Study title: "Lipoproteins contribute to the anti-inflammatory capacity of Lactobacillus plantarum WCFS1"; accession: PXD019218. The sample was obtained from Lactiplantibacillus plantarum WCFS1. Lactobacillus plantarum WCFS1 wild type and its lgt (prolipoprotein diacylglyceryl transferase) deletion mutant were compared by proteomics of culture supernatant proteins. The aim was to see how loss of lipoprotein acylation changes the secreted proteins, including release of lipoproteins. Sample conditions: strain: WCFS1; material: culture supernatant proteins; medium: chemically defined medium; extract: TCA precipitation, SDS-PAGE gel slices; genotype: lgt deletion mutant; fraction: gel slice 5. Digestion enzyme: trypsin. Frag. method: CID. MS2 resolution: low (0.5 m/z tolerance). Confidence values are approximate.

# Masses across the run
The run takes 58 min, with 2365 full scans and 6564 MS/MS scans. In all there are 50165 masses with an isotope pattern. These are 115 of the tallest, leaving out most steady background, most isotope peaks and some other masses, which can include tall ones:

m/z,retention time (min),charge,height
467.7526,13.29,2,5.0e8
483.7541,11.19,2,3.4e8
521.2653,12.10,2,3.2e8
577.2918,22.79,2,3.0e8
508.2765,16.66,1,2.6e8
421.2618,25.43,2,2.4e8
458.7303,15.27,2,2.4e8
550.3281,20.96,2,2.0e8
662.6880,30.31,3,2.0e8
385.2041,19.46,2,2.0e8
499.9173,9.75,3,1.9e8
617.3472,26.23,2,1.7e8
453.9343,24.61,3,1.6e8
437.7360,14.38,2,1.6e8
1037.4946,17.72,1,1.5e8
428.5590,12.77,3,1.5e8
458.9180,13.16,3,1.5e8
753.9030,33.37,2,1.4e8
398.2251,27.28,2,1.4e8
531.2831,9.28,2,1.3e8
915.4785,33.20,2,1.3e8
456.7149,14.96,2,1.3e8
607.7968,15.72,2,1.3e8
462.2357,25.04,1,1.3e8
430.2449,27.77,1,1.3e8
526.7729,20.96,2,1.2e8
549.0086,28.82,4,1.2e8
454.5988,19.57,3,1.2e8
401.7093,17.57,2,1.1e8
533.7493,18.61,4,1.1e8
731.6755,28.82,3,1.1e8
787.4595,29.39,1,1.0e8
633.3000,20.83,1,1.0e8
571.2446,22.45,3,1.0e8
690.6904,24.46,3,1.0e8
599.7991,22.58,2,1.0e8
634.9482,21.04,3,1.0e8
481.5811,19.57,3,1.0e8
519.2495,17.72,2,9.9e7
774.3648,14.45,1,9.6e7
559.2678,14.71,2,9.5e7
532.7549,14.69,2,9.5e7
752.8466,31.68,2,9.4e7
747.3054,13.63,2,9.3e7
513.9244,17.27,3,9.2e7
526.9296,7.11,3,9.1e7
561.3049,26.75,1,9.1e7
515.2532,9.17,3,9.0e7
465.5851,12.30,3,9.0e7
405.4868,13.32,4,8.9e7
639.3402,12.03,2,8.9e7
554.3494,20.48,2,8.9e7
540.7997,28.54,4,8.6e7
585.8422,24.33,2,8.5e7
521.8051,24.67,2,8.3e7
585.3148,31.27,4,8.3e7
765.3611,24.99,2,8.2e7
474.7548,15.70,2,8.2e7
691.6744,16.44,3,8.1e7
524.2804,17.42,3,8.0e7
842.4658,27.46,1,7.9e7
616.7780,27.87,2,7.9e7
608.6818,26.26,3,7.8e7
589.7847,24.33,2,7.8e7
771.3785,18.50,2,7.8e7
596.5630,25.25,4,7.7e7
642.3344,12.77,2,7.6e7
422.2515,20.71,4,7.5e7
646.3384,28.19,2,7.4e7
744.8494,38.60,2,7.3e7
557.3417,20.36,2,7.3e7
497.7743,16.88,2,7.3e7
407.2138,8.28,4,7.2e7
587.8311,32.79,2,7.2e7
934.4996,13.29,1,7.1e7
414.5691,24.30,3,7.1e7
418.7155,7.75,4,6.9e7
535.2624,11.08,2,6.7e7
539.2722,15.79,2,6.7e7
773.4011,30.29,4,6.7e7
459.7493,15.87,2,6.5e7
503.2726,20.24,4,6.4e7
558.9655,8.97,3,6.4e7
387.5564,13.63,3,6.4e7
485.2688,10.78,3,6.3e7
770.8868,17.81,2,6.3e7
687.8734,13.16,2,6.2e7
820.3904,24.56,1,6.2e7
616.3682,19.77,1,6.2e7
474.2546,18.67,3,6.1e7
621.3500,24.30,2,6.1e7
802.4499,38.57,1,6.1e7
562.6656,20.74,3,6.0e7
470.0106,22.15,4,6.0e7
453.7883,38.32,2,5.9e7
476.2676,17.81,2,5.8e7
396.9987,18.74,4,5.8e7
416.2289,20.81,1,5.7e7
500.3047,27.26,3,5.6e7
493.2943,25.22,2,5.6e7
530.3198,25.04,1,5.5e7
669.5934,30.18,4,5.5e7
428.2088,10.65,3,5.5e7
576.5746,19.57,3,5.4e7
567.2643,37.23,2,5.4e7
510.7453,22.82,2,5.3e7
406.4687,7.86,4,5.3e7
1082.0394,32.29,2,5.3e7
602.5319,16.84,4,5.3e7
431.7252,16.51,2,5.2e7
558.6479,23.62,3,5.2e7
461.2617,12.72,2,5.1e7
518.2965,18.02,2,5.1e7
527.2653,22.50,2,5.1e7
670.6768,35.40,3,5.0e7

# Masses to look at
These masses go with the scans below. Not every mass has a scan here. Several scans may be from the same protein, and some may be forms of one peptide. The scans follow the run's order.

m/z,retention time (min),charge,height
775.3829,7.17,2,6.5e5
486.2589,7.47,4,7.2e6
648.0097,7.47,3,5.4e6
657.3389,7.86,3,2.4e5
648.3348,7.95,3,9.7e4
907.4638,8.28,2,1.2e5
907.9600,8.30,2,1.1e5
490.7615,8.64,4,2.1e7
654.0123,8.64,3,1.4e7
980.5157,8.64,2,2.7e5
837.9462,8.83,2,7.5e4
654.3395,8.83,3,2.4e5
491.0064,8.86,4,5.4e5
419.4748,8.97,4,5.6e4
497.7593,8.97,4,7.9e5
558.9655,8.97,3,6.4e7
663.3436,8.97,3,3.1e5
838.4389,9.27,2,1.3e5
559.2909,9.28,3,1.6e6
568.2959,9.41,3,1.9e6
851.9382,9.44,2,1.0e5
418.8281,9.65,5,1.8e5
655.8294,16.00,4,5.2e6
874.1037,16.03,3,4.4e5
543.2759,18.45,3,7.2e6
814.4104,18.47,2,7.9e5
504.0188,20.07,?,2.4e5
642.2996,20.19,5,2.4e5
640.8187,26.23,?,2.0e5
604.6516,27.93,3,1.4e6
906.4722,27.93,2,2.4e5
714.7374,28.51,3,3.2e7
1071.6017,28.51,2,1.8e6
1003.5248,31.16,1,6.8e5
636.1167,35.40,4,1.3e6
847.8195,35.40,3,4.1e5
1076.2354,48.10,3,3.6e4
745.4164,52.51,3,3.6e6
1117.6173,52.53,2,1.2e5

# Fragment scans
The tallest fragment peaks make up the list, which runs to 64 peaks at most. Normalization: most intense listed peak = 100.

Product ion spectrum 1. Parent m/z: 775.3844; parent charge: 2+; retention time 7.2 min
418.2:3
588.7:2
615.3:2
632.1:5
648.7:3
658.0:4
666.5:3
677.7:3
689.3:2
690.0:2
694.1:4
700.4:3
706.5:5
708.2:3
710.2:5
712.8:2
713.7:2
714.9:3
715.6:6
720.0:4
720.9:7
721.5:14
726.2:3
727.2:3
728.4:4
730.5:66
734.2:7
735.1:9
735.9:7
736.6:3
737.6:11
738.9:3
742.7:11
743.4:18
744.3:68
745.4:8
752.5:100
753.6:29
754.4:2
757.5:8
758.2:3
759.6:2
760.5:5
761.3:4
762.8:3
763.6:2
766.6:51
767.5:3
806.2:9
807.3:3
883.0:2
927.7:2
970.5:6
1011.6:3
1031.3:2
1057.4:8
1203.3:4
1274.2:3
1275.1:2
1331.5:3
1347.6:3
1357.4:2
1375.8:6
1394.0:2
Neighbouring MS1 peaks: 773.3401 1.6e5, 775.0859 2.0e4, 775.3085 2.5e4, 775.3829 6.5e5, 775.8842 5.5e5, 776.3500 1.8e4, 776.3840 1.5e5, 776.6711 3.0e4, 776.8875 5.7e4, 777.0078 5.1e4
Putative peptide: ATS(+27.99)STSSRPQTAATR
Assignment confidence: moderate, 70%
Next best: ATSS(+27.99)TSSRPQTAATR - very weak, 15%
Same sequence; the site is what is uncertain.
Peak labels (top candidate): 744.3: y_7, 766.6: parent-18^2, 806.2: b_8, 1057.4: y_10-17, 745.4: y_7 M+1, 970.5: y_9-17, 418.2: y_4, 807.3: b_8 M+1, 1031.3: b_10

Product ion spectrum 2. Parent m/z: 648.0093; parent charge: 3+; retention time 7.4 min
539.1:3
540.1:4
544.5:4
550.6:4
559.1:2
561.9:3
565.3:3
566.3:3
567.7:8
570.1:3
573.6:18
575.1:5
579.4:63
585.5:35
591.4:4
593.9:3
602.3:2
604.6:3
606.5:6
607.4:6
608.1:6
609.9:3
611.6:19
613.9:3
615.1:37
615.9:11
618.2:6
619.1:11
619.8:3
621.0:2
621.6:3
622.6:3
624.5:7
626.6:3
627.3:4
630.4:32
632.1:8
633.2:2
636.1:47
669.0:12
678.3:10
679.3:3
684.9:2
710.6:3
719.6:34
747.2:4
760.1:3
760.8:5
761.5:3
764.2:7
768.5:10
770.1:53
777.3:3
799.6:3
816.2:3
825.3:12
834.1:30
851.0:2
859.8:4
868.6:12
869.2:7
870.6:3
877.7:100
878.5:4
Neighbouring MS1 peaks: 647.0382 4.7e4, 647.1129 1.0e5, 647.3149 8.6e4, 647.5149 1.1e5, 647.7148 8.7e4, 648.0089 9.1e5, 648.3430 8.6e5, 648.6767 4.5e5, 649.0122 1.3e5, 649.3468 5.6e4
Putative peptide: STSQTTTSAKATVSSTQKK
Assignment confidence: very strong, 99%
Peak labels: 877.7: y_17^2, 770.1: y_15^2, 585.5: y_17^3, 719.6: y_14^2, 834.1: y_16^2, 669.0: y_13^2, 868.6: y_17-18^2, 678.3: y_6, 591.4: y_5, 679.3: y_6 M+1

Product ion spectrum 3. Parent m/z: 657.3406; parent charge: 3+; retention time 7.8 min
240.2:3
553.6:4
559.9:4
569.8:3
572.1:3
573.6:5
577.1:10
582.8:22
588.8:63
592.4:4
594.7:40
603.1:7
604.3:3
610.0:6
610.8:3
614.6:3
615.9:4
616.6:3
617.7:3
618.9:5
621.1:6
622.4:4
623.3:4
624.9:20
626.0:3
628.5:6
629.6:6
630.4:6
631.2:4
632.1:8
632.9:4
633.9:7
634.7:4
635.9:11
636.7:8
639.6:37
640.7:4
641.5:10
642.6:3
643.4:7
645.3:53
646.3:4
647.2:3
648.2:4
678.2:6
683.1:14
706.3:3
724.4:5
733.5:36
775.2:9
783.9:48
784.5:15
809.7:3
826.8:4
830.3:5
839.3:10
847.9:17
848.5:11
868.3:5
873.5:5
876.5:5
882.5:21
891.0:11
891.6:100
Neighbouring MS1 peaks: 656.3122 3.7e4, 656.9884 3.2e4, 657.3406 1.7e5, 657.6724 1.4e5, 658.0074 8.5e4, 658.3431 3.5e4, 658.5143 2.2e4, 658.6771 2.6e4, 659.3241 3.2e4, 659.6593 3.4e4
Putative peptide: STSQTTTSAKATVSS(+27.99)TQKK
Assignment confidence: weak, 40%
Next best: STSQTTTSAKATVS(+27.99)STQKK - very weak, 25%; STSQTTTSAKATVSST(+27.99)QKK - very weak, 10%
Same sequence; the site is what is uncertain.
Peak labels (top candidate): 891.6: y_17^2, 588.8: y_11^2, 783.9: y_15^2, 594.7: y_17^3, 733.5: y_14^2, 882.5: y_17-18^2, 847.9: y_16^2, 784.5: b_16^2, 683.1: y_13^2, 775.2: y_15-18^2 or b_16-18^2, 706.3: y_6

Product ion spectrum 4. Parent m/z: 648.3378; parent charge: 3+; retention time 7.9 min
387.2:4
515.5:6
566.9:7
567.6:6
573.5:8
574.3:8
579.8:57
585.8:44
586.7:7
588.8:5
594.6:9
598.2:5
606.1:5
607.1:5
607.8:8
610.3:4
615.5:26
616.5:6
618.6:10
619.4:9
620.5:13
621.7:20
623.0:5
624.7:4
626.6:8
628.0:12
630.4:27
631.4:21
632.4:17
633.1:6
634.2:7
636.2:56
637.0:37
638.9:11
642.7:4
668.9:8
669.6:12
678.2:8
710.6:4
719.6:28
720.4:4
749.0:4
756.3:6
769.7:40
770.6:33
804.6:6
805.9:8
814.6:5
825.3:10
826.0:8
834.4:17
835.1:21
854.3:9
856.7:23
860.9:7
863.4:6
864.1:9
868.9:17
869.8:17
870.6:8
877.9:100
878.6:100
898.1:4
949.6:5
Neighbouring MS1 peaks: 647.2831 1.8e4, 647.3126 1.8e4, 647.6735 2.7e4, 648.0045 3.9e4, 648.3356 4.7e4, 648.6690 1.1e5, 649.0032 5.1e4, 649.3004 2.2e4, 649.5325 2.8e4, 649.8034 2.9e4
Relative to scan 2, the neutral mass is about 0.99 Da heavier. Recurring here: that scan's y_6, y_13^2, y_14^2, y_15^2, y_16^2, y_17^2 and y_17^3.
Putative peptide: STSQ(+0.98)TTTSAKATVSSTQKK
Assignment confidence: strong, 90%
Peak labels: 878.6: y_8, 877.9: y_17^2, 585.8: y_17^3, 769.7: y_15^2, 719.6: y_14^2, 835.1: b_17^2, 834.4: y_16^2, 618.6: y_12^2, 678.2: y_6, 668.9: y_13^2, 949.6: y_9, 387.2: b_4-18

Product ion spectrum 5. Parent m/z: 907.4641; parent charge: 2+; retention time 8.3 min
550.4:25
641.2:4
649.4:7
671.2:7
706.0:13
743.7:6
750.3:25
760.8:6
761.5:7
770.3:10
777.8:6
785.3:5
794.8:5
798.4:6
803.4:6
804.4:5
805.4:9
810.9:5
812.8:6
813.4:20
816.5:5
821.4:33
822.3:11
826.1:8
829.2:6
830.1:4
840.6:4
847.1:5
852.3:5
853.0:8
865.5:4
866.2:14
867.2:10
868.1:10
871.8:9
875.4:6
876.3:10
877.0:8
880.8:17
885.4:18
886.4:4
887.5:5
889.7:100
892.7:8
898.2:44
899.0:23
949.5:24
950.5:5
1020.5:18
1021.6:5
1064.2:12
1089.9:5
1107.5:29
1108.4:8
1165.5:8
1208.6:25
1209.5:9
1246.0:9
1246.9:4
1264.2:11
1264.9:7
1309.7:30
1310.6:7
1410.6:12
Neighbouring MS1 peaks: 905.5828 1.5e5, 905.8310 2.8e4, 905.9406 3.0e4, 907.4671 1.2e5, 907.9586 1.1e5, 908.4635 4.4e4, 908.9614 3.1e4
Against scan 2, the neutral mass is about 128.09 Da lighter. Shifted by that mass, divided by the ion's charge: that scan's y_6 to 550.4 (y_5 here), y_15^2 to 706.0 (y_14^2 here), y_17^2 to 813.4 (y_16^2 here).
Putative peptide: STSQTTTSAKATVSSTQK
Assignment confidence: very strong, 99%
Peak labels: 898.2: parent-18^2, 821.4: y_8, 1309.7: y_13, 1107.5: y_11, 550.4: y_5, 750.3: y_7, 1208.6: y_12, 949.5: y_9, 813.4: y_16^2, 1020.5: y_10, 706.0: y_14^2, 1410.6: y_14, 822.3: y_8 M+1, 1209.5: y_12 M+1, 1108.4: y_11 M+1, 1165.5: b_12, 649.4: y_6, 1310.6: y_13 M+1, 803.4: y_8-18, 950.5: y_9 M+1, 1021.6: y_10 M+1

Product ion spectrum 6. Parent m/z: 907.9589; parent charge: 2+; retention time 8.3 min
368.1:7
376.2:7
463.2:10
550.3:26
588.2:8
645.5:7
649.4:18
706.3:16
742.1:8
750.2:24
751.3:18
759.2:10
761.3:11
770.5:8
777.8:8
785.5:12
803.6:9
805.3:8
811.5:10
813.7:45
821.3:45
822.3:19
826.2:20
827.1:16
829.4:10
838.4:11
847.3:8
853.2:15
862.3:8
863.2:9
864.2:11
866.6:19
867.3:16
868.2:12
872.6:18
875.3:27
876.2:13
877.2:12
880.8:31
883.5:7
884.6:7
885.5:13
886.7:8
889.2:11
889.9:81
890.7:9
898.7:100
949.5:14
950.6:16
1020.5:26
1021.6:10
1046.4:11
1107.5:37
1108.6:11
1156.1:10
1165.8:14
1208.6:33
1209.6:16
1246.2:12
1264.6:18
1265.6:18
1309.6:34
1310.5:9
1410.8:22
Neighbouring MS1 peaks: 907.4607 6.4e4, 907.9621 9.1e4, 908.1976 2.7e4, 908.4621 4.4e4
Putative peptide: STSQTTTSAKATVSSTQK selected as M+1
Assignment confidence: strong, 85%
Peak labels: 898.7: parent-18^2, 813.7: y_16^2, 821.3: y_8, 1107.5: y_11, 1309.6: y_13, 1208.6: y_12, 1020.5: y_10, 550.3: y_5, 750.2: y_7, 1410.8: y_14, 822.3: y_8 M+1, 1264.6: b_13, 1265.6: b_13 M+1, 649.4: y_6, 1209.6: y_12 M+1, 949.5: y_9, 1108.6: y_11 M+1, 1046.4: b_11-18, 864.2: y_17^2, 463.2: y_4, 1021.6: y_10 M+1, 1310.5: y_13 M+1, 588.2: b_6-18, 847.3: b_9-18

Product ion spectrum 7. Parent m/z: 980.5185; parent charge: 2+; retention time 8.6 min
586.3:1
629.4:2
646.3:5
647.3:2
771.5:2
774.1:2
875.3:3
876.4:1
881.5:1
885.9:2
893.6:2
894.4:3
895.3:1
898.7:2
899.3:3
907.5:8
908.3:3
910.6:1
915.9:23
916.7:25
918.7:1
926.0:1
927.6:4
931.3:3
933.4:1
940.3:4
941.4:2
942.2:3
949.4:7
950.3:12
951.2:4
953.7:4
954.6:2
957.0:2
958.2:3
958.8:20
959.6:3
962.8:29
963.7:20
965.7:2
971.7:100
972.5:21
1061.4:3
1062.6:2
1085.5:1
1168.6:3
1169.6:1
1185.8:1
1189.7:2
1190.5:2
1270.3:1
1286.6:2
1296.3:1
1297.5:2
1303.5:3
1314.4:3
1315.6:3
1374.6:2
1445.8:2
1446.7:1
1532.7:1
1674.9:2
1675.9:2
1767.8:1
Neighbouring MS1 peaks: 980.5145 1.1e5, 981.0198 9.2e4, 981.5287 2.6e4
Putative peptide: ERAASAANKSVTQPTATTR
Assignment confidence: very strong, 99%
Peak labels: 971.7: parent-18^2, 915.9: y_18^2, 646.3: y_6, 1061.4: y_10, 1314.4: b_13, 1303.5: y_12, 1315.6: b_13 M+1, 1168.6: b_12-18, 899.3: b_9, 875.3: y_8, 1445.8: y_14, 1189.7: y_11, 647.3: y_6 M+1, 1062.6: y_10 M+1, 1190.5: y_11 M+1, 1446.7: y_14 M+1, 876.4: y_8 M+1, 1169.6: b_12-18 M+1

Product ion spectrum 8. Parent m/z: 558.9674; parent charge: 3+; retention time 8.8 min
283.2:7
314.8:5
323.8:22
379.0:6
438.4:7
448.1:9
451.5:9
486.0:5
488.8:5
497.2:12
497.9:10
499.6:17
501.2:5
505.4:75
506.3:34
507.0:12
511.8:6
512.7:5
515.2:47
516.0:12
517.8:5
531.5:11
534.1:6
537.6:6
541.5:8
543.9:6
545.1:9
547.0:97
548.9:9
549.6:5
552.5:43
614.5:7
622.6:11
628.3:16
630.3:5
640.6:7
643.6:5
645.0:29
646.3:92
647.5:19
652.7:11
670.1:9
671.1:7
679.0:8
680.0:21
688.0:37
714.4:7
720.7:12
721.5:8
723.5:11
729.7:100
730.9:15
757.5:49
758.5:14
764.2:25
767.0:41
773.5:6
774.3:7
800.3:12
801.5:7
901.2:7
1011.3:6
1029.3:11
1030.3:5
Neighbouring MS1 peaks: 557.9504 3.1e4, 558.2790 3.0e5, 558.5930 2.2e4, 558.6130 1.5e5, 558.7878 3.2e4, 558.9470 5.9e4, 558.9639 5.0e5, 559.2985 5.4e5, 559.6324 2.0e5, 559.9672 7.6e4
Putative peptide: AASAANKSVTQPTATTR
Assignment confidence: very strong, 99%
Peak labels: 646.3: y_6, 515.2: b_11^2, 767.0: y_15^2, 688.0: y_13^2, 323.8: y_6^2, 647.5: y_6 M+1, 628.3: y_6-18, 800.3: b_9, 531.5: y_10^2, 723.5: y_14^2, 1029.3: b_11, 652.7: y_12^2, 448.1: y_4, 451.5: b_10^2, 774.3: y_7, 438.4: y_8^2, 283.2: b_4-18, 1030.3: b_11 M+1

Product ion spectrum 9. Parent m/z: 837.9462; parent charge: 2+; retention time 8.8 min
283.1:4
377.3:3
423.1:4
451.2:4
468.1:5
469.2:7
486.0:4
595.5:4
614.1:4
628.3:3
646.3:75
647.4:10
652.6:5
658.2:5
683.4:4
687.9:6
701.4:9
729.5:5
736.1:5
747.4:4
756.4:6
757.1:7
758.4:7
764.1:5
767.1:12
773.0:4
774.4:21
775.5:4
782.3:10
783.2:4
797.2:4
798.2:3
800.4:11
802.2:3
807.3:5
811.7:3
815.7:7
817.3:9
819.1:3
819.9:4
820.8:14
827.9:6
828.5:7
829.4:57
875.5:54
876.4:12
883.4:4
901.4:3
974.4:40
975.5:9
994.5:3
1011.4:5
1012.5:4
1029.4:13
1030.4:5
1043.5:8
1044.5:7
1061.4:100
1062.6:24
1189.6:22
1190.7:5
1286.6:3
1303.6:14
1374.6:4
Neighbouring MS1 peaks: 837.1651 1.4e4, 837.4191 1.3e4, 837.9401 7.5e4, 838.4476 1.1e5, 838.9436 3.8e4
Same neutral mass as scan 8, at another charge and at about the same time. Shared peaks include scan 8's b_9, b_11, y_6, y_7, y_13^2 and y_15^2.
Putative peptide: AASAANKSVTQPTATTR
Assignment confidence: very strong, 99%
Peak labels: 1061.4: y_10, 646.3: y_6, 875.5: y_8, 974.4: y_9, 1062.6: y_10 M+1, 1189.6: y_11, 774.4: y_7, 1303.6: y_12, 1029.4: b_11, 767.1: y_15^2, 876.4: y_8 M+1, 800.4: b_9, 782.3: b_9-18, 647.4: y_6 M+1, 975.5: y_9 M+1, 701.4: b_8, 1043.5: y_10-18, 469.2: b_6-17, 756.4: y_7-18, 687.9: y_13^2, 1190.7: y_11 M+1, 1011.4: b_11-18, 1030.4: b_11 M+1, 468.1: b_6-18, 486.0: b_6, 1374.6: y_13, 683.4: b_8-18, 283.1: b_4-18, 775.5: y_7 M+1, 783.2: b_9-18 M+1, 595.5: y_11^2, 883.4: b_10-18, 377.3: y_3, 628.3: y_6-18, 901.4: b_10, 1286.6: y_12-17

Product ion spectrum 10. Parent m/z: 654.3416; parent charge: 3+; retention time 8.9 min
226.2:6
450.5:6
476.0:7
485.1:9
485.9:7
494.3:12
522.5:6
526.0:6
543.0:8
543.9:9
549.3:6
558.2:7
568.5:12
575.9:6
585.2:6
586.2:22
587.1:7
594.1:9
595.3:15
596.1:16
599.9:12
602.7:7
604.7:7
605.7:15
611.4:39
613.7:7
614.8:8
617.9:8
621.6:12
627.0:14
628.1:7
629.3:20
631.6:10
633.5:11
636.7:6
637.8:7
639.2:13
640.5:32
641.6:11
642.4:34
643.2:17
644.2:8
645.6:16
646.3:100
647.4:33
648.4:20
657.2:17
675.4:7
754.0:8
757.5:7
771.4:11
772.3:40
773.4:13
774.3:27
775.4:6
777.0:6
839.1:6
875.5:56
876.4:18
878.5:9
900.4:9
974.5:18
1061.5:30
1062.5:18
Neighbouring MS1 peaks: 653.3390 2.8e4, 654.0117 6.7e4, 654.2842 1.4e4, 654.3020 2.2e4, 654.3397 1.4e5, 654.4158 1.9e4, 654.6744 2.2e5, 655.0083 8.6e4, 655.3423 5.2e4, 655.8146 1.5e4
Relative to scan 7, this peptide measures about 0.98 Da heavier. The peaks in common include scan 7's y_6, y_8 and y_10.
Putative peptide: ERAASAAN(+0.98)KSVTQPTATTR
Assignment confidence: strong, 95%
Peak labels: 646.3: y_6, 875.5: y_8, 772.3: b_8, 611.4: y_18^3, 647.4: y_6 M+1, 1061.5: y_10, 774.3: y_7, 586.2: b_6, 629.3: y_6-17 or a_7, 876.4: y_8 M+1, 1062.5: y_10 M+1, 974.5: y_9, 657.2: b_7, 595.3: y_11^2, 639.2: b_7-18, 773.4: b_8 M+1, 494.3: b_10^2, 900.4: b_9, 543.9: b_11^2, 594.1: b_12^2, 587.1: b_6 M+1, 757.5: b_15^2, 775.4: y_7 M+1, 549.3: y_5, 585.2: b_12-18^2

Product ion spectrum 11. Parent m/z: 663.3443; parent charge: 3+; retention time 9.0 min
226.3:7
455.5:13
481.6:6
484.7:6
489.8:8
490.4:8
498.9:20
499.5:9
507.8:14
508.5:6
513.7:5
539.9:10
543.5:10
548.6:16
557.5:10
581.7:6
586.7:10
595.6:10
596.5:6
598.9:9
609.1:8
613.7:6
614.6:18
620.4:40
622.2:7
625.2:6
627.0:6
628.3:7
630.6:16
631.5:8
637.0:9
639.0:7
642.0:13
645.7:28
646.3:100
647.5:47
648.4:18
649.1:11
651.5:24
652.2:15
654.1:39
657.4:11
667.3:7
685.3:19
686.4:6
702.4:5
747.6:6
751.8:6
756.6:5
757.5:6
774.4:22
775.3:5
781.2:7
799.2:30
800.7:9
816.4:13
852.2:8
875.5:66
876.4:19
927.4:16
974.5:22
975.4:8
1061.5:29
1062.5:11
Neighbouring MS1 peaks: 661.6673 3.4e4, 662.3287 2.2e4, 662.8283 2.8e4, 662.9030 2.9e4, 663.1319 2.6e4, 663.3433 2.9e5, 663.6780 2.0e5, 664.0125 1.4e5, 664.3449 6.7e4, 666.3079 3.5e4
Against scan 7, this peptide measures about 27.99 Da heavier. Recurring here: that scan's y_6, y_8 and y_10. Moved by the same mass: that scan's b_9 to 927.4.
Putative peptide: ERAAS(+27.99)AANKSVTQPTATTR
Assignment confidence: strong, 85%
Peak labels: 646.3: y_6, 875.5: y_8, 620.4: y_18^3, 799.2: b_8, 1061.5: y_10, 774.4: y_7, 974.5: y_9, 498.9: b_10-18^2, 685.3: b_7, 876.4: y_8 M+1, 927.4: b_9, 652.2: y_12^2, 507.8: b_10^2, 816.4: y_16^2, 1062.5: y_10 M+1, 595.6: y_11^2, 557.5: b_11^2, 598.9: b_12-18^2, 975.4: y_9 M+1, 852.2: y_17^2, 667.3: b_7-18, 628.3: y_6-18, 686.4: b_7 M+1, 775.3: y_7 M+1

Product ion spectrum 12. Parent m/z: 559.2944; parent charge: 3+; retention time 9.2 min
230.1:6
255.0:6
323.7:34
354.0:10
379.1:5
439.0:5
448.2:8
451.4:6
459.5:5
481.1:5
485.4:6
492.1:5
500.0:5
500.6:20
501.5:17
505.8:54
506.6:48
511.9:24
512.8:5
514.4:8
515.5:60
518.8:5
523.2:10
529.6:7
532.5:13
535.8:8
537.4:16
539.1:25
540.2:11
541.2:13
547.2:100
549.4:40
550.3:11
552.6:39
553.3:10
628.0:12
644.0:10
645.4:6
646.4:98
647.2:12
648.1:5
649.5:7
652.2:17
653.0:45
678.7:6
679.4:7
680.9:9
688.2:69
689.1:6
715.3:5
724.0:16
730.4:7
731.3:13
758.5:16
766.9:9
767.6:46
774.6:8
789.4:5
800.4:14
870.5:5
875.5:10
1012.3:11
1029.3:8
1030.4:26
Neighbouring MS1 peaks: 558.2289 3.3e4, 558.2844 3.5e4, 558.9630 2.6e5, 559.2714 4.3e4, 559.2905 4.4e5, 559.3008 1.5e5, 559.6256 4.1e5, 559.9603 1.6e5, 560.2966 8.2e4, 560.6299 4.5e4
Relative to scan 8, this peptide measures about 0.98 Da heavier. The peaks in common include scan 8's b_10^2, b_11^2, y_4, y_6, y_6^2, y_12^2, y_13^2 and y_14^2.
Putative peptide: AASAANKSVTQ(+0.98)PTATTR
Assignment confidence: moderate, 65%
Next best: AASAAN(+0.98)KSVTQPTATTR - very weak, 30%
Same sequence; the site is what is uncertain.
Peak labels (top candidate): 646.4: y_6, 688.2: y_13^2, 515.5: b_11^2, 767.6: y_15^2, 653.0: y_12^2, 549.4: y_5, 323.7: y_6^2, 1030.4: b_11, 511.9: y_15^3, 724.0: y_14^2, 758.5: y_15-18^2 or y_7-17, 800.4: b_9, 647.2: y_6 M+1, 550.3: y_5 M+1, 354.0: b_5-18, 644.0: y_12-18^2, 448.2: y_4, 679.4: y_13-18^2, 230.1: b_3, 451.4: b_10^2, 439.0: y_8^2

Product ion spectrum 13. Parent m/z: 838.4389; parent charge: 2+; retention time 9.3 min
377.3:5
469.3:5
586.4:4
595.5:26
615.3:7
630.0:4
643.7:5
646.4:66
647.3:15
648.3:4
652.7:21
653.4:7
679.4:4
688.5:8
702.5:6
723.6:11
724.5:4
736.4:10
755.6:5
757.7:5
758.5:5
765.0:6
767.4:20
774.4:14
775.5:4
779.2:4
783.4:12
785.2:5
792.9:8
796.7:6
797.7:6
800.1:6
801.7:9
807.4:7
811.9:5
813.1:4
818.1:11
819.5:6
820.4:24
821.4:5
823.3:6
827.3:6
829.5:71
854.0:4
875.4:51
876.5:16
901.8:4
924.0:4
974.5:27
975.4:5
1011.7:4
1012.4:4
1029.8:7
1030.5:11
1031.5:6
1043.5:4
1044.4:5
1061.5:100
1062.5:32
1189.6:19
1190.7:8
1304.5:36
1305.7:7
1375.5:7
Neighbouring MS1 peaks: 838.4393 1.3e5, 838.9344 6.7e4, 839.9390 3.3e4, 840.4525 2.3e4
Relative to scan 8, the neutral mass is about 0.98 Da heavier. The peaks in common include scan 8's y_6, y_7, y_12^2 and y_15^2.
Putative peptide: AASAAN(+0.98)KSVTQPTATTR
Assignment confidence: very strong, 98%
Peak labels: 1061.5: y_10, 829.5: parent-18^2, 646.4: y_6, 875.4: y_8, 1304.5: y_12, 1062.5: y_10 M+1, 974.5: y_9, 595.5: y_11^2, 652.7: y_12^2, 767.4: y_15^2, 1189.6: y_11, 876.5: y_8 M+1, 647.3: y_6 M+1, 774.4: y_7, 783.4: b_9-18, 1030.5: b_11, 688.5: y_13^2, 1190.7: y_11 M+1, 615.3: b_7, 1031.5: b_11 M+1, 975.4: y_9 M+1, 1044.4: y_10-17, 775.5: y_7 M+1, 1012.4: b_11-18, 1043.5: y_10-18

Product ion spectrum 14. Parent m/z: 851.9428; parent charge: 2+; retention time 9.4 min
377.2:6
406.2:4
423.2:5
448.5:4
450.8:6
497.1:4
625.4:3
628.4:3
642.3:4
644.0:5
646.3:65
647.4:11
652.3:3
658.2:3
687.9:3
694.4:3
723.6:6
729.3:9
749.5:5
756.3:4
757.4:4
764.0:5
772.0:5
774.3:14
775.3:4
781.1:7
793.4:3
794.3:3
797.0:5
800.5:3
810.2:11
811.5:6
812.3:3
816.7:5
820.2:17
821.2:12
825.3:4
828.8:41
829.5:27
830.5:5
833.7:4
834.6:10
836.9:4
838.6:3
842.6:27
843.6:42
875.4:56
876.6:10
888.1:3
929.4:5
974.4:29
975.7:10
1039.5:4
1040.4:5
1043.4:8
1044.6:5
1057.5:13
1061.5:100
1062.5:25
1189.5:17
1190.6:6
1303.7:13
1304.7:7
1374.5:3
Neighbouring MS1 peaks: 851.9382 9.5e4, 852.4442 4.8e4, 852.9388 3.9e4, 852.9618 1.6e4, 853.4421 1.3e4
Relative to scan 8, the neutral mass is about 27.99 Da heavier. Recurring here: that scan's y_6, y_7, y_12^2 and y_13^2. Shifted by that mass: scan 8's b_11 to 1057.5.
Putative peptide: AAS(+27.99)AANKSVTQPTATTR
Assignment confidence: strong, 90%
Peak labels: 1061.5: y_10, 646.3: y_6, 875.4: y_8, 974.4: y_9, 1062.5: y_10 M+1, 1189.5: y_11, 774.3: y_7, 1057.5: b_11, 1303.7: y_12, 647.4: y_6 M+1, 876.6: y_8 M+1, 729.3: b_8, 1043.4: y_10-18, 1304.7: y_12 M+1, 1190.6: y_11 M+1, 377.2: y_3, 929.4: b_10, 1040.4: b_11-17, 757.4: y_7-17, 497.1: b_6-17, 642.3: b_7, 756.3: y_7-18, 775.3: y_7 M+1, 1039.5: b_11-18, 625.4: b_7-17, 687.9: y_13^2, 652.3: y_12^2

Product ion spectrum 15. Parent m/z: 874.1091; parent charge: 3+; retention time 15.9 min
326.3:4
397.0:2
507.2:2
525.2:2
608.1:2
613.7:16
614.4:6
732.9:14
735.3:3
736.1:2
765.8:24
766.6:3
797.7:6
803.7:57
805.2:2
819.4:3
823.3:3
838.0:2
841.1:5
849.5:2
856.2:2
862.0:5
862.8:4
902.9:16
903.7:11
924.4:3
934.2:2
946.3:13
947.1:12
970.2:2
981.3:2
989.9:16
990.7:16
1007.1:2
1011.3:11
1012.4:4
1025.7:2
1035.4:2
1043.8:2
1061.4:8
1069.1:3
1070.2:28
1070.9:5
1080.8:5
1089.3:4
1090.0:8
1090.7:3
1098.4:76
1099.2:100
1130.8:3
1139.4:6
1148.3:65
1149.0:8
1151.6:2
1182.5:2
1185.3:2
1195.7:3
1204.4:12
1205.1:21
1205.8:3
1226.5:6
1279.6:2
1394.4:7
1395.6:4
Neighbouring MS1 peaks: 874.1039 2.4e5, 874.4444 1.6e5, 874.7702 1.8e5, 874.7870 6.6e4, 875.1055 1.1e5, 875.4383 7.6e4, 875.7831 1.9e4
Putative peptide: VLLVGC(+57.02)SSPTHQDSKSTSQTTTSAK
Assignment confidence: very strong, 99%
Peak labels: 1099.2: b_21-18^2, 1098.4: y_21^2, 1148.3: y_22^2, 803.7: y_15^2, 1070.2: y_20^2, 765.8: y_22^3, 989.9: y_19^2, 902.9: y_17^2, 613.7: y_12^2, 946.3: y_18^2, 1204.4: y_23^2, 1011.3: y_10, 1061.4: y_20-17^2 or y_20-18^2, 1394.4: b_13, 1226.5: y_12, 1139.4: y_11, 1012.4: y_10 M+1, 1395.6: b_13 M+1, 326.3: b_3, 924.4: y_9, 823.3: y_8, 735.3: y_14^2, 1007.1: b_19^2, 608.1: y_6, 1279.6: b_12, 507.2: y_5, 1151.6: b_11

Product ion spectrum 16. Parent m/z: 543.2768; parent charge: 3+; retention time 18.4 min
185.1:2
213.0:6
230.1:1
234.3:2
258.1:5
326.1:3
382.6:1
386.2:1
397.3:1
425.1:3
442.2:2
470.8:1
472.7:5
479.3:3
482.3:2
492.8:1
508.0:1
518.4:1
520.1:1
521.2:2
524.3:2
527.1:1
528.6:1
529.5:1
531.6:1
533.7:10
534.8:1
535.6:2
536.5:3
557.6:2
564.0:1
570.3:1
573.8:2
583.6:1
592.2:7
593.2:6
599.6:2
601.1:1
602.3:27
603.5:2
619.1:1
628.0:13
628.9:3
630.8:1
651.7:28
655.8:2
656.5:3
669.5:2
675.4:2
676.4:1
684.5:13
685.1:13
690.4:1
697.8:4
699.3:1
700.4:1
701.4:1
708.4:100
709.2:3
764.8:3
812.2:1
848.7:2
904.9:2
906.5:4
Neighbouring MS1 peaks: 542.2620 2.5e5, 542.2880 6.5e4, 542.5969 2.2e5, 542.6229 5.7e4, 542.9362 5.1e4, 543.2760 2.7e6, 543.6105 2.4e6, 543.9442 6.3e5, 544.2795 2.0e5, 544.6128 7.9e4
Compared with scan 15, this peptide measures about 992.50 Da lighter. Recurring here: that scan's b_3. Shifted by that mass, divided by the ion's charge: scan 15's y_20^2 to 573.8 (y_10^2 here), y_21^2 to 602.3 (y_11^2 here), y_22^2 to 651.7 (y_12^2 here), y_23^2 to 708.4 (y_13^2 here).
Putative peptide: VLLVGC(+57.02)SSPTHQDSK
Assignment confidence: very strong, 99%
Peak labels: 708.4: y_13^2, 651.7: y_12^2, 602.3: y_11^2, 213.0: b_2, 472.7: y_13^3, 697.8: b_13^2, 326.1: b_3, 764.8: y_14^2, 425.1: b_4, 573.8: y_10^2

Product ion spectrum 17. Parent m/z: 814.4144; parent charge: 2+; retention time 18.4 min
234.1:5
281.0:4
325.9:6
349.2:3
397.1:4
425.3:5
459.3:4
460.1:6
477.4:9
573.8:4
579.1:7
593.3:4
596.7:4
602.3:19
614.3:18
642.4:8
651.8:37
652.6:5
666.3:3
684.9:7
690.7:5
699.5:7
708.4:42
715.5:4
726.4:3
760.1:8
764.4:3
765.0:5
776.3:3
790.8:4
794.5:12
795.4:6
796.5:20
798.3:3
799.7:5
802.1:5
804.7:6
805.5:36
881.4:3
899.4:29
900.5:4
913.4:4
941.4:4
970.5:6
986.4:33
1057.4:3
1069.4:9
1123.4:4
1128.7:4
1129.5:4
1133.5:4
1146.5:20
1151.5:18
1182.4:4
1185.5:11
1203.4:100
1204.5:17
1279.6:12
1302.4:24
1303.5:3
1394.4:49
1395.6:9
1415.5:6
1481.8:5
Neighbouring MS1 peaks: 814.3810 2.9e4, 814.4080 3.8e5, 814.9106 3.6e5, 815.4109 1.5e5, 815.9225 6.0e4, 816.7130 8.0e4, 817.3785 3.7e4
The same neutral mass as scan 16, in a different charge state and at about the same time. The peaks in common include that scan's b_4, y_10^2, y_11^2, y_12^2, y_13^2 and y_14^2.
Putative peptide: VLLVGC(+57.02)SSPTHQDSK
Assignment confidence: very strong, 99%
Peak labels: 1203.4: y_11, 1394.4: b_13, 708.4: y_13^2, 651.8: y_12^2, 805.5: parent-18^2, 986.4: y_9, 899.4: y_8, 1302.4: y_12, 1146.5: y_10, 602.3: y_11^2, 614.3: y_5 or a_6, 1151.5: b_11, 1204.5: y_11 M+1, 1279.6: b_12, 1185.5: y_11-18, 477.4: y_4, 1395.6: b_13 M+1, 642.4: b_6, 1415.5: y_13, 460.1: y_4-17, 234.1: y_2, 765.0: y_14^2, 1481.8: b_14, 425.3: b_4, 1133.5: b_11-18, 459.3: y_4-18, 900.5: y_8 M+1, 573.8: y_10^2, 913.4: b_9, 798.3: b_8-18, 1303.5: y_12 M+1, 349.2: y_3, 881.4: y_8-18

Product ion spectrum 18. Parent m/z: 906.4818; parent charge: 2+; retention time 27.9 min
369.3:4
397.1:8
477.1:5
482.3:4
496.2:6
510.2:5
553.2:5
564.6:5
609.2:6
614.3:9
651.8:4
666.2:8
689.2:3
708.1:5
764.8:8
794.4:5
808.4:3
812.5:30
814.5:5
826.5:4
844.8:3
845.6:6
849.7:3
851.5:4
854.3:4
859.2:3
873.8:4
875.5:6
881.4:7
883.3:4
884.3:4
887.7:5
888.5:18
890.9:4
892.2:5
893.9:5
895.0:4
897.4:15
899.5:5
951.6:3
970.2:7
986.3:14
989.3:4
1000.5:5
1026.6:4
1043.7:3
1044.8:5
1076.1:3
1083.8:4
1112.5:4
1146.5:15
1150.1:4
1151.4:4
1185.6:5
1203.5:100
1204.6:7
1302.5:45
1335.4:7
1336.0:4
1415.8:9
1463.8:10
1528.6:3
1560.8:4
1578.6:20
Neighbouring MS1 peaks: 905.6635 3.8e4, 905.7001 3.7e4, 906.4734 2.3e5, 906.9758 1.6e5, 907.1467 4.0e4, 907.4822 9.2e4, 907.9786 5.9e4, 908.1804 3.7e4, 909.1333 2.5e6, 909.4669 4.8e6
Compared with scan 17, this peptide measures about 184.13 Da heavier. The peaks in common include that scan's y_4, y_9, y_10, y_11, y_12, y_12^2, y_13 and y_14^2. Moved by the same mass: that scan's b_4 to 609.2 (b_6 here), b_6 to 826.5 (b_8 here), b_12 to 1463.8 (b_14 here), b_13 to 1578.6 (b_15 here).
Putative peptide: LAVLLVGC(+57.02)SSPTHQDSK
Assignment confidence: very strong, 99%
Peak labels: 1203.5: y_11, 1302.5: y_12, 812.5: y_7, 1578.6: b_15, 1146.5: y_10, 897.4: parent-18^2, 986.3: y_9, 1463.8: b_14, 1415.8: y_13, 614.3: y_5, 397.1: b_4, 666.2: b_7, 764.8: y_14^2, 881.4: y_8-18, 1204.6: y_11 M+1, 609.2: b_6, 510.2: b_5, 1000.5: b_10, 814.5: y_15^2, 477.1: y_4, 794.4: y_7-18, 369.3: a_4, 651.8: y_12^2, 482.3: a_5, 826.5: b_8, 808.4: b_8-18, 1528.6: y_14

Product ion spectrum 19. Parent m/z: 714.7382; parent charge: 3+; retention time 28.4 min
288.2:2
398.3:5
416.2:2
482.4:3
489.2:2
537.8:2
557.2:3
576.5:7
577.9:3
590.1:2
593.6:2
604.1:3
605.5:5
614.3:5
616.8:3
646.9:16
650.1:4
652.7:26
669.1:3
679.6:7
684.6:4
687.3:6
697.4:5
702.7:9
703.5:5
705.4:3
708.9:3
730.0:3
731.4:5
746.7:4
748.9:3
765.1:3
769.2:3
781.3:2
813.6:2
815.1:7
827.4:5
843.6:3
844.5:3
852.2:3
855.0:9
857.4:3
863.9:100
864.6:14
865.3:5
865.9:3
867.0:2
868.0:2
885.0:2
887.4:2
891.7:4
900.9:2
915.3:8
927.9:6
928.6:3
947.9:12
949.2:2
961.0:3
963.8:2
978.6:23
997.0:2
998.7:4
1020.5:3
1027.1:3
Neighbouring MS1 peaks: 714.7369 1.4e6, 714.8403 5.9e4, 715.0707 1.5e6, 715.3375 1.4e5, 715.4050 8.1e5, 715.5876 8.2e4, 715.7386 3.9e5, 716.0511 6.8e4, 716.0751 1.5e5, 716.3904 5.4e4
Putative peptide: SVTQPTATTRLAALNQQLTK
Assignment confidence: very strong, 99%
Peak labels: 863.9: y_16^2, 652.7: y_18^3, 978.6: y_18^2, 646.9: y_18-18^3, 947.9: b_18^2, 855.0: y_16-18^2, 915.3: y_8, 731.4: y_6, 765.1: y_14^2, 416.2: b_4, 288.2: b_3, 887.4: b_9

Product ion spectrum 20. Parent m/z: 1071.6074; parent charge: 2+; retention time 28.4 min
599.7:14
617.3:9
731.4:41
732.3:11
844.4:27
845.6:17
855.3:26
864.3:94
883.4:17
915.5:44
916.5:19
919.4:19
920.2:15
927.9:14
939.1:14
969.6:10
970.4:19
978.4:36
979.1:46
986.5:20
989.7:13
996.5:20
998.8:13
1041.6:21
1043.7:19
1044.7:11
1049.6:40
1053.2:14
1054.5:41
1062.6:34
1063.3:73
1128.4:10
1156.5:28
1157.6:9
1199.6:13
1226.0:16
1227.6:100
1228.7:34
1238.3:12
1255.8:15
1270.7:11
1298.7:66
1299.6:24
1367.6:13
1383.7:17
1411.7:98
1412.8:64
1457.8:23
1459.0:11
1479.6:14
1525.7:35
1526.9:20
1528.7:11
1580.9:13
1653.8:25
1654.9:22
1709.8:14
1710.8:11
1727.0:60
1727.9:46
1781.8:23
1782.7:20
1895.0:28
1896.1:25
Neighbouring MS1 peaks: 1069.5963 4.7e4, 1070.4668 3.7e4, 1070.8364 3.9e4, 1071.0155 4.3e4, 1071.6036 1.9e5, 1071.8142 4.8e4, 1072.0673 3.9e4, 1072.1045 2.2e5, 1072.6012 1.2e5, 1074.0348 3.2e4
The same neutral mass as scan 19, in a different charge state and at about the same time. Recurring here: that scan's y_6, y_8, y_16^2 and y_18^2.
Putative peptide: SVTQPTATTRLAALNQQLTK
Assignment confidence: very strong, 99%
Peak labels: 1227.6: b_12, 1411.7: b_14, 864.3: y_16^2, 1298.7: b_13, 1412.8: b_14 M+1, 1727.0: y_16, 1727.9: y_16 M+1, 915.5: y_8, 731.4: y_6, 978.4: y_18^2, 1525.7: b_15, 1228.7: b_12 M+1, 1062.6: parent-18^2, 1895.0: b_18, 1156.5: b_11, 844.4: y_7, 1896.1: b_18 M+1, 1653.8: b_16, 1299.6: b_13 M+1, 1781.8: b_17, 1457.8: y_13, 1654.9: b_16 M+1, 1782.7: b_17 M+1, 1526.9: b_15 M+1, 986.5: y_9, 916.5: y_8 M+1, 1383.7: a_14, 1255.8: y_11, 927.9: y_17^2, 1199.6: a_12, 732.3: y_6 M+1, 1459.0: y_13 M+1, 1157.6: b_11 M+1, 617.3: y_5

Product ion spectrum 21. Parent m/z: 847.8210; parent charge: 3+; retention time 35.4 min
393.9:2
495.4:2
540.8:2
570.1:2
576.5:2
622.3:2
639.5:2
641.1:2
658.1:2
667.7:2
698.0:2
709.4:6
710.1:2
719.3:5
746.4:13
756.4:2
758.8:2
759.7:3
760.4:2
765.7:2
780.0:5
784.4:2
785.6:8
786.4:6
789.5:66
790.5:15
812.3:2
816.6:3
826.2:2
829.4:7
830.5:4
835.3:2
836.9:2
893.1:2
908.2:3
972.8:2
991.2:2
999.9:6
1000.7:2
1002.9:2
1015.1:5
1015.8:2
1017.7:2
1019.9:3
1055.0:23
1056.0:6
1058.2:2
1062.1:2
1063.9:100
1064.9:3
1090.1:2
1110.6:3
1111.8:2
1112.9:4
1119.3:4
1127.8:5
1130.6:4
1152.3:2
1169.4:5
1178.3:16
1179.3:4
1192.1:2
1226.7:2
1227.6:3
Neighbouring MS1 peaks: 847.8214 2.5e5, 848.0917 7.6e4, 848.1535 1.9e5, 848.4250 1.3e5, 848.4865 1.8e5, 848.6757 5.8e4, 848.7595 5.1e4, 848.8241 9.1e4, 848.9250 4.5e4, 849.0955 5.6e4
Compared with scan 20, the neutral mass is about 399.24 Da heavier. Moved by the same mass, divided by the ion's charge: scan 20's y_6 to 1130.6 (y_10 here), y_16^2 to 1063.9 (y_20^2 here), y_17^2 to 1127.8 (y_21^2 here), y_18^2 to 1178.3 (y_22^2 here).
Putative peptide: SVTQPTATTRLAALNQQLTKTLGK
Assignment confidence: strong, 90%
Peak labels: 1063.9: y_20^2, 1055.0: y_20-18^2 or y_20-17^2, 1178.3: y_22^2, 746.4: y_21-18^3 or y_21-17^3, 786.4: b_8, 1015.1: y_19^2, 1127.8: y_21^2, 1130.6: y_10, 1226.7: y_11-17

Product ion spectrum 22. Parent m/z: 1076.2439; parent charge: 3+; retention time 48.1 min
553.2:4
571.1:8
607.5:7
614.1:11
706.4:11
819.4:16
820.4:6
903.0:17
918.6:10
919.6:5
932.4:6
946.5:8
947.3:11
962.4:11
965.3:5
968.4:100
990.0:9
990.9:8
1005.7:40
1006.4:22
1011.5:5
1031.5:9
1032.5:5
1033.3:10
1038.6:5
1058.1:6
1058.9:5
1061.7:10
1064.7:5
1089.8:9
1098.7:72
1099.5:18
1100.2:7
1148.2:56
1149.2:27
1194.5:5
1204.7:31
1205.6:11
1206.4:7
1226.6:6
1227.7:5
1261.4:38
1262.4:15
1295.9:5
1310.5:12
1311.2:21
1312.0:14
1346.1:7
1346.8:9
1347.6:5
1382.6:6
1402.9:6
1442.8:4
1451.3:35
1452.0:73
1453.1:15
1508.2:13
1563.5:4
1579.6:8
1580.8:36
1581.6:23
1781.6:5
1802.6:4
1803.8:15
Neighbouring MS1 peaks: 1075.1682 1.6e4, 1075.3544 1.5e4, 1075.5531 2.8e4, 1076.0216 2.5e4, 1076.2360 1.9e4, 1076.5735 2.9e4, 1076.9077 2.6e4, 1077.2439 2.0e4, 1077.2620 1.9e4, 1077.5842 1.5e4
Compared with scan 15, this peptide measures about 606.40 Da heavier. Recurring here: that scan's y_12, y_12^2, y_17^2, y_18^2, y_19^2, y_21^2, y_22^2 and y_23^2.
Putative peptide: LVLPLAVLLVGC(+57.02)SSPTHQDSKSTSQTTTSAK
Assignment confidence: very strong, 99%
Peak labels: 1098.7: y_21^2, 1148.2: y_22^2, 1005.7: y_29^3, 1261.4: y_24^2, 1451.3: y_28^2, 1204.7: y_23^2, 903.0: y_17^2, 819.4: b_8, 1508.2: y_29^2, 1310.5: b_25^2 or y_25^2, 706.4: b_7, 614.1: y_12^2, 990.0: y_19^2, 1031.5: b_10, 946.5: y_18^2, 1346.1: y_26^2, 607.5: b_6, 1226.6: y_12, 820.4: b_8 M+1, 1227.7: y_12 M+1, 1032.5: b_10 M+1, 1011.5: y_10

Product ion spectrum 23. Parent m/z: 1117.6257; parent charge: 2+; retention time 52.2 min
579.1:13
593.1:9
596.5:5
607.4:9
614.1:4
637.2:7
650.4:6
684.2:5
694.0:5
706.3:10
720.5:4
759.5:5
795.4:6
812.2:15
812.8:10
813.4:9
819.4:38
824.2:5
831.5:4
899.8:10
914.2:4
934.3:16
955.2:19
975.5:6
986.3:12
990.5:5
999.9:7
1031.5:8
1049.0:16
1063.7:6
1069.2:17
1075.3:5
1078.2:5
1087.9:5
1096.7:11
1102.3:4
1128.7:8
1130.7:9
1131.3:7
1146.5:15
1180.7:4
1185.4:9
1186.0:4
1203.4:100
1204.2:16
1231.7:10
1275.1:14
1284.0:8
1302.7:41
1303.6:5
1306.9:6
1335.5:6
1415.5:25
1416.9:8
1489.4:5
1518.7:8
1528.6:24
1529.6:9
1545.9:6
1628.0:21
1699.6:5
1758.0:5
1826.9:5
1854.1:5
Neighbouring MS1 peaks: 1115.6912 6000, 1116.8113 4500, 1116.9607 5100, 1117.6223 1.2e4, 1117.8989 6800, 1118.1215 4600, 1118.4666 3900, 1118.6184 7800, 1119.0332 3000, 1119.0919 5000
Compared with scan 18, this peptide measures about 422.29 Da heavier. The peaks in common include scan 18's y_5, y_7, y_9, y_10, y_11, y_12, y_13 and y_14. Shifted by that mass: that scan's b_4 to 819.4 (b_8 here), b_6 to 1031.5 (b_10 here).
Putative peptide: LVLPLAVLLVGC(+57.02)SSPTHQDSK
Assignment confidence: very strong, 99%
Peak labels: 1203.4: y_11, 1302.7: y_12, 819.4: b_8, 1415.5: y_13, 1528.6: y_14, 1628.0: y_15, 955.2: y_18^2, 1146.5: y_10, 812.2: y_7, 986.3: y_9, 706.3: b_7, 1185.4: y_11-18, 607.4: b_6, 1529.6: y_14 M+1, 593.1: y_11-18^2, 1031.5: b_10, 795.4: y_7-17, 1758.0: b_17, 1303.6: y_12 M+1, 614.1: y_5

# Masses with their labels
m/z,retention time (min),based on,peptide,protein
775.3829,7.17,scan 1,ATS(+27.99)STSSRPQTAATR (site uncertain),Lipoprotein (F9UPF5)
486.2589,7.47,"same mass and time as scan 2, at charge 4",STSQTTTSAKATVSSTQKK,Lipoprotein (F9UPF5)
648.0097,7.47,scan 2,STSQTTTSAKATVSSTQKK,Lipoprotein (F9UPF5)
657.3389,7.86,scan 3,STSQTTTSAKATVSS(+27.99)TQKK (only a guess),"Lipoprotein (F9UPF5), if the peptide is right"
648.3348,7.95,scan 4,STSQ(+0.98)TTTSAKATVSSTQKK,Lipoprotein (F9UPF5)
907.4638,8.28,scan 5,STSQTTTSAKATVSSTQK,Lipoprotein (F9UPF5)
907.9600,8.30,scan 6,STSQTTTSAKATVSSTQK selected as M+1,Lipoprotein (F9UPF5)
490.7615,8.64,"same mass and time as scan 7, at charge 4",ERAASAANKSVTQPTATTR,Lipoprotein (F9UPF5)
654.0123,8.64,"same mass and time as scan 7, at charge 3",ERAASAANKSVTQPTATTR,Lipoprotein (F9UPF5)
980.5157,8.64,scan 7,ERAASAANKSVTQPTATTR,Lipoprotein (F9UPF5)
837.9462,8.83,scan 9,AASAANKSVTQPTATTR,Lipoprotein (F9UPF5)
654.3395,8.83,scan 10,ERAASAAN(+0.98)KSVTQPTATTR,Lipoprotein (F9UPF5)
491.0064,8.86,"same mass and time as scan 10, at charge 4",ERAASAAN(+0.98)KSVTQPTATTR,Lipoprotein (F9UPF5)
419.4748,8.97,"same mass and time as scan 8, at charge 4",AASAANKSVTQPTATTR,Lipoprotein (F9UPF5)
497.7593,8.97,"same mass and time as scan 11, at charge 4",ERAAS(+27.99)AANKSVTQPTATTR,Lipoprotein (F9UPF5)
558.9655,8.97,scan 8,AASAANKSVTQPTATTR,Lipoprotein (F9UPF5)
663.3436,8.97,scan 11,ERAAS(+27.99)AANKSVTQPTATTR,Lipoprotein (F9UPF5)
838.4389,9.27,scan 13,AASAAN(+0.98)KSVTQPTATTR,Lipoprotein (F9UPF5)
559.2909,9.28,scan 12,AASAANKSVTQ(+0.98)PTATTR (site uncertain),Lipoprotein (F9UPF5)
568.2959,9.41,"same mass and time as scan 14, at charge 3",AAS(+27.99)AANKSVTQPTATTR,Lipoprotein (F9UPF5)
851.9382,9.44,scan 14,AAS(+27.99)AANKSVTQPTATTR,Lipoprotein (F9UPF5)
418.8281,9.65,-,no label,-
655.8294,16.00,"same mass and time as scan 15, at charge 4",VLLVGC(+57.02)SSPTHQDSKSTSQTTTSAK,Lipoprotein (F9UPF5)
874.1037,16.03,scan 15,VLLVGC(+57.02)SSPTHQDSKSTSQTTTSAK,Lipoprotein (F9UPF5)
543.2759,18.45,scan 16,VLLVGC(+57.02)SSPTHQDSK,Lipoprotein (F9UPF5)
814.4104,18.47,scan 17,VLLVGC(+57.02)SSPTHQDSK,Lipoprotein (F9UPF5)
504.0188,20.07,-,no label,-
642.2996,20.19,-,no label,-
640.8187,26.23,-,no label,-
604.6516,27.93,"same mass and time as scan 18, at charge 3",LAVLLVGC(+57.02)SSPTHQDSK,Lipoprotein (F9UPF5)
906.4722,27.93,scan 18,LAVLLVGC(+57.02)SSPTHQDSK,Lipoprotein (F9UPF5)
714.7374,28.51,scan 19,SVTQPTATTRLAALNQQLTK,Lipoprotein (F9UPF5)
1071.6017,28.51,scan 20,SVTQPTATTRLAALNQQLTK,Lipoprotein (F9UPF5)
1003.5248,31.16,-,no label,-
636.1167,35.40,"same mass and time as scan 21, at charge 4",SVTQPTATTRLAALNQQLTKTLGK,Lipoprotein (F9UPF5)
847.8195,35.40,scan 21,SVTQPTATTRLAALNQQLTKTLGK,Lipoprotein (F9UPF5)
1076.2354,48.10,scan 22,LVLPLAVLLVGC(+57.02)SSPTHQDSKSTSQTTTSAK,Lipoprotein (F9UPF5)
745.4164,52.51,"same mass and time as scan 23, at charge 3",LVLPLAVLLVGC(+57.02)SSPTHQDSK,Lipoprotein (F9UPF5)
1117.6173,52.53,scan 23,LVLPLAVLLVGC(+57.02)SSPTHQDSK,Lipoprotein (F9UPF5)

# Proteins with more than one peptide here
- Scans 1, 2, 4, 5, 6, 7, 8, 9, 10, 11, 12, 13, 14, 15, 16, 17, 18, 19, 20, 21, 22 and 23: 12 peptides of Lipoprotein (lp_1812, F9UPF5). These scans cover residues 7-46, 49-63 and 70-102 of its 294 residues. Scan 3 may belong here too.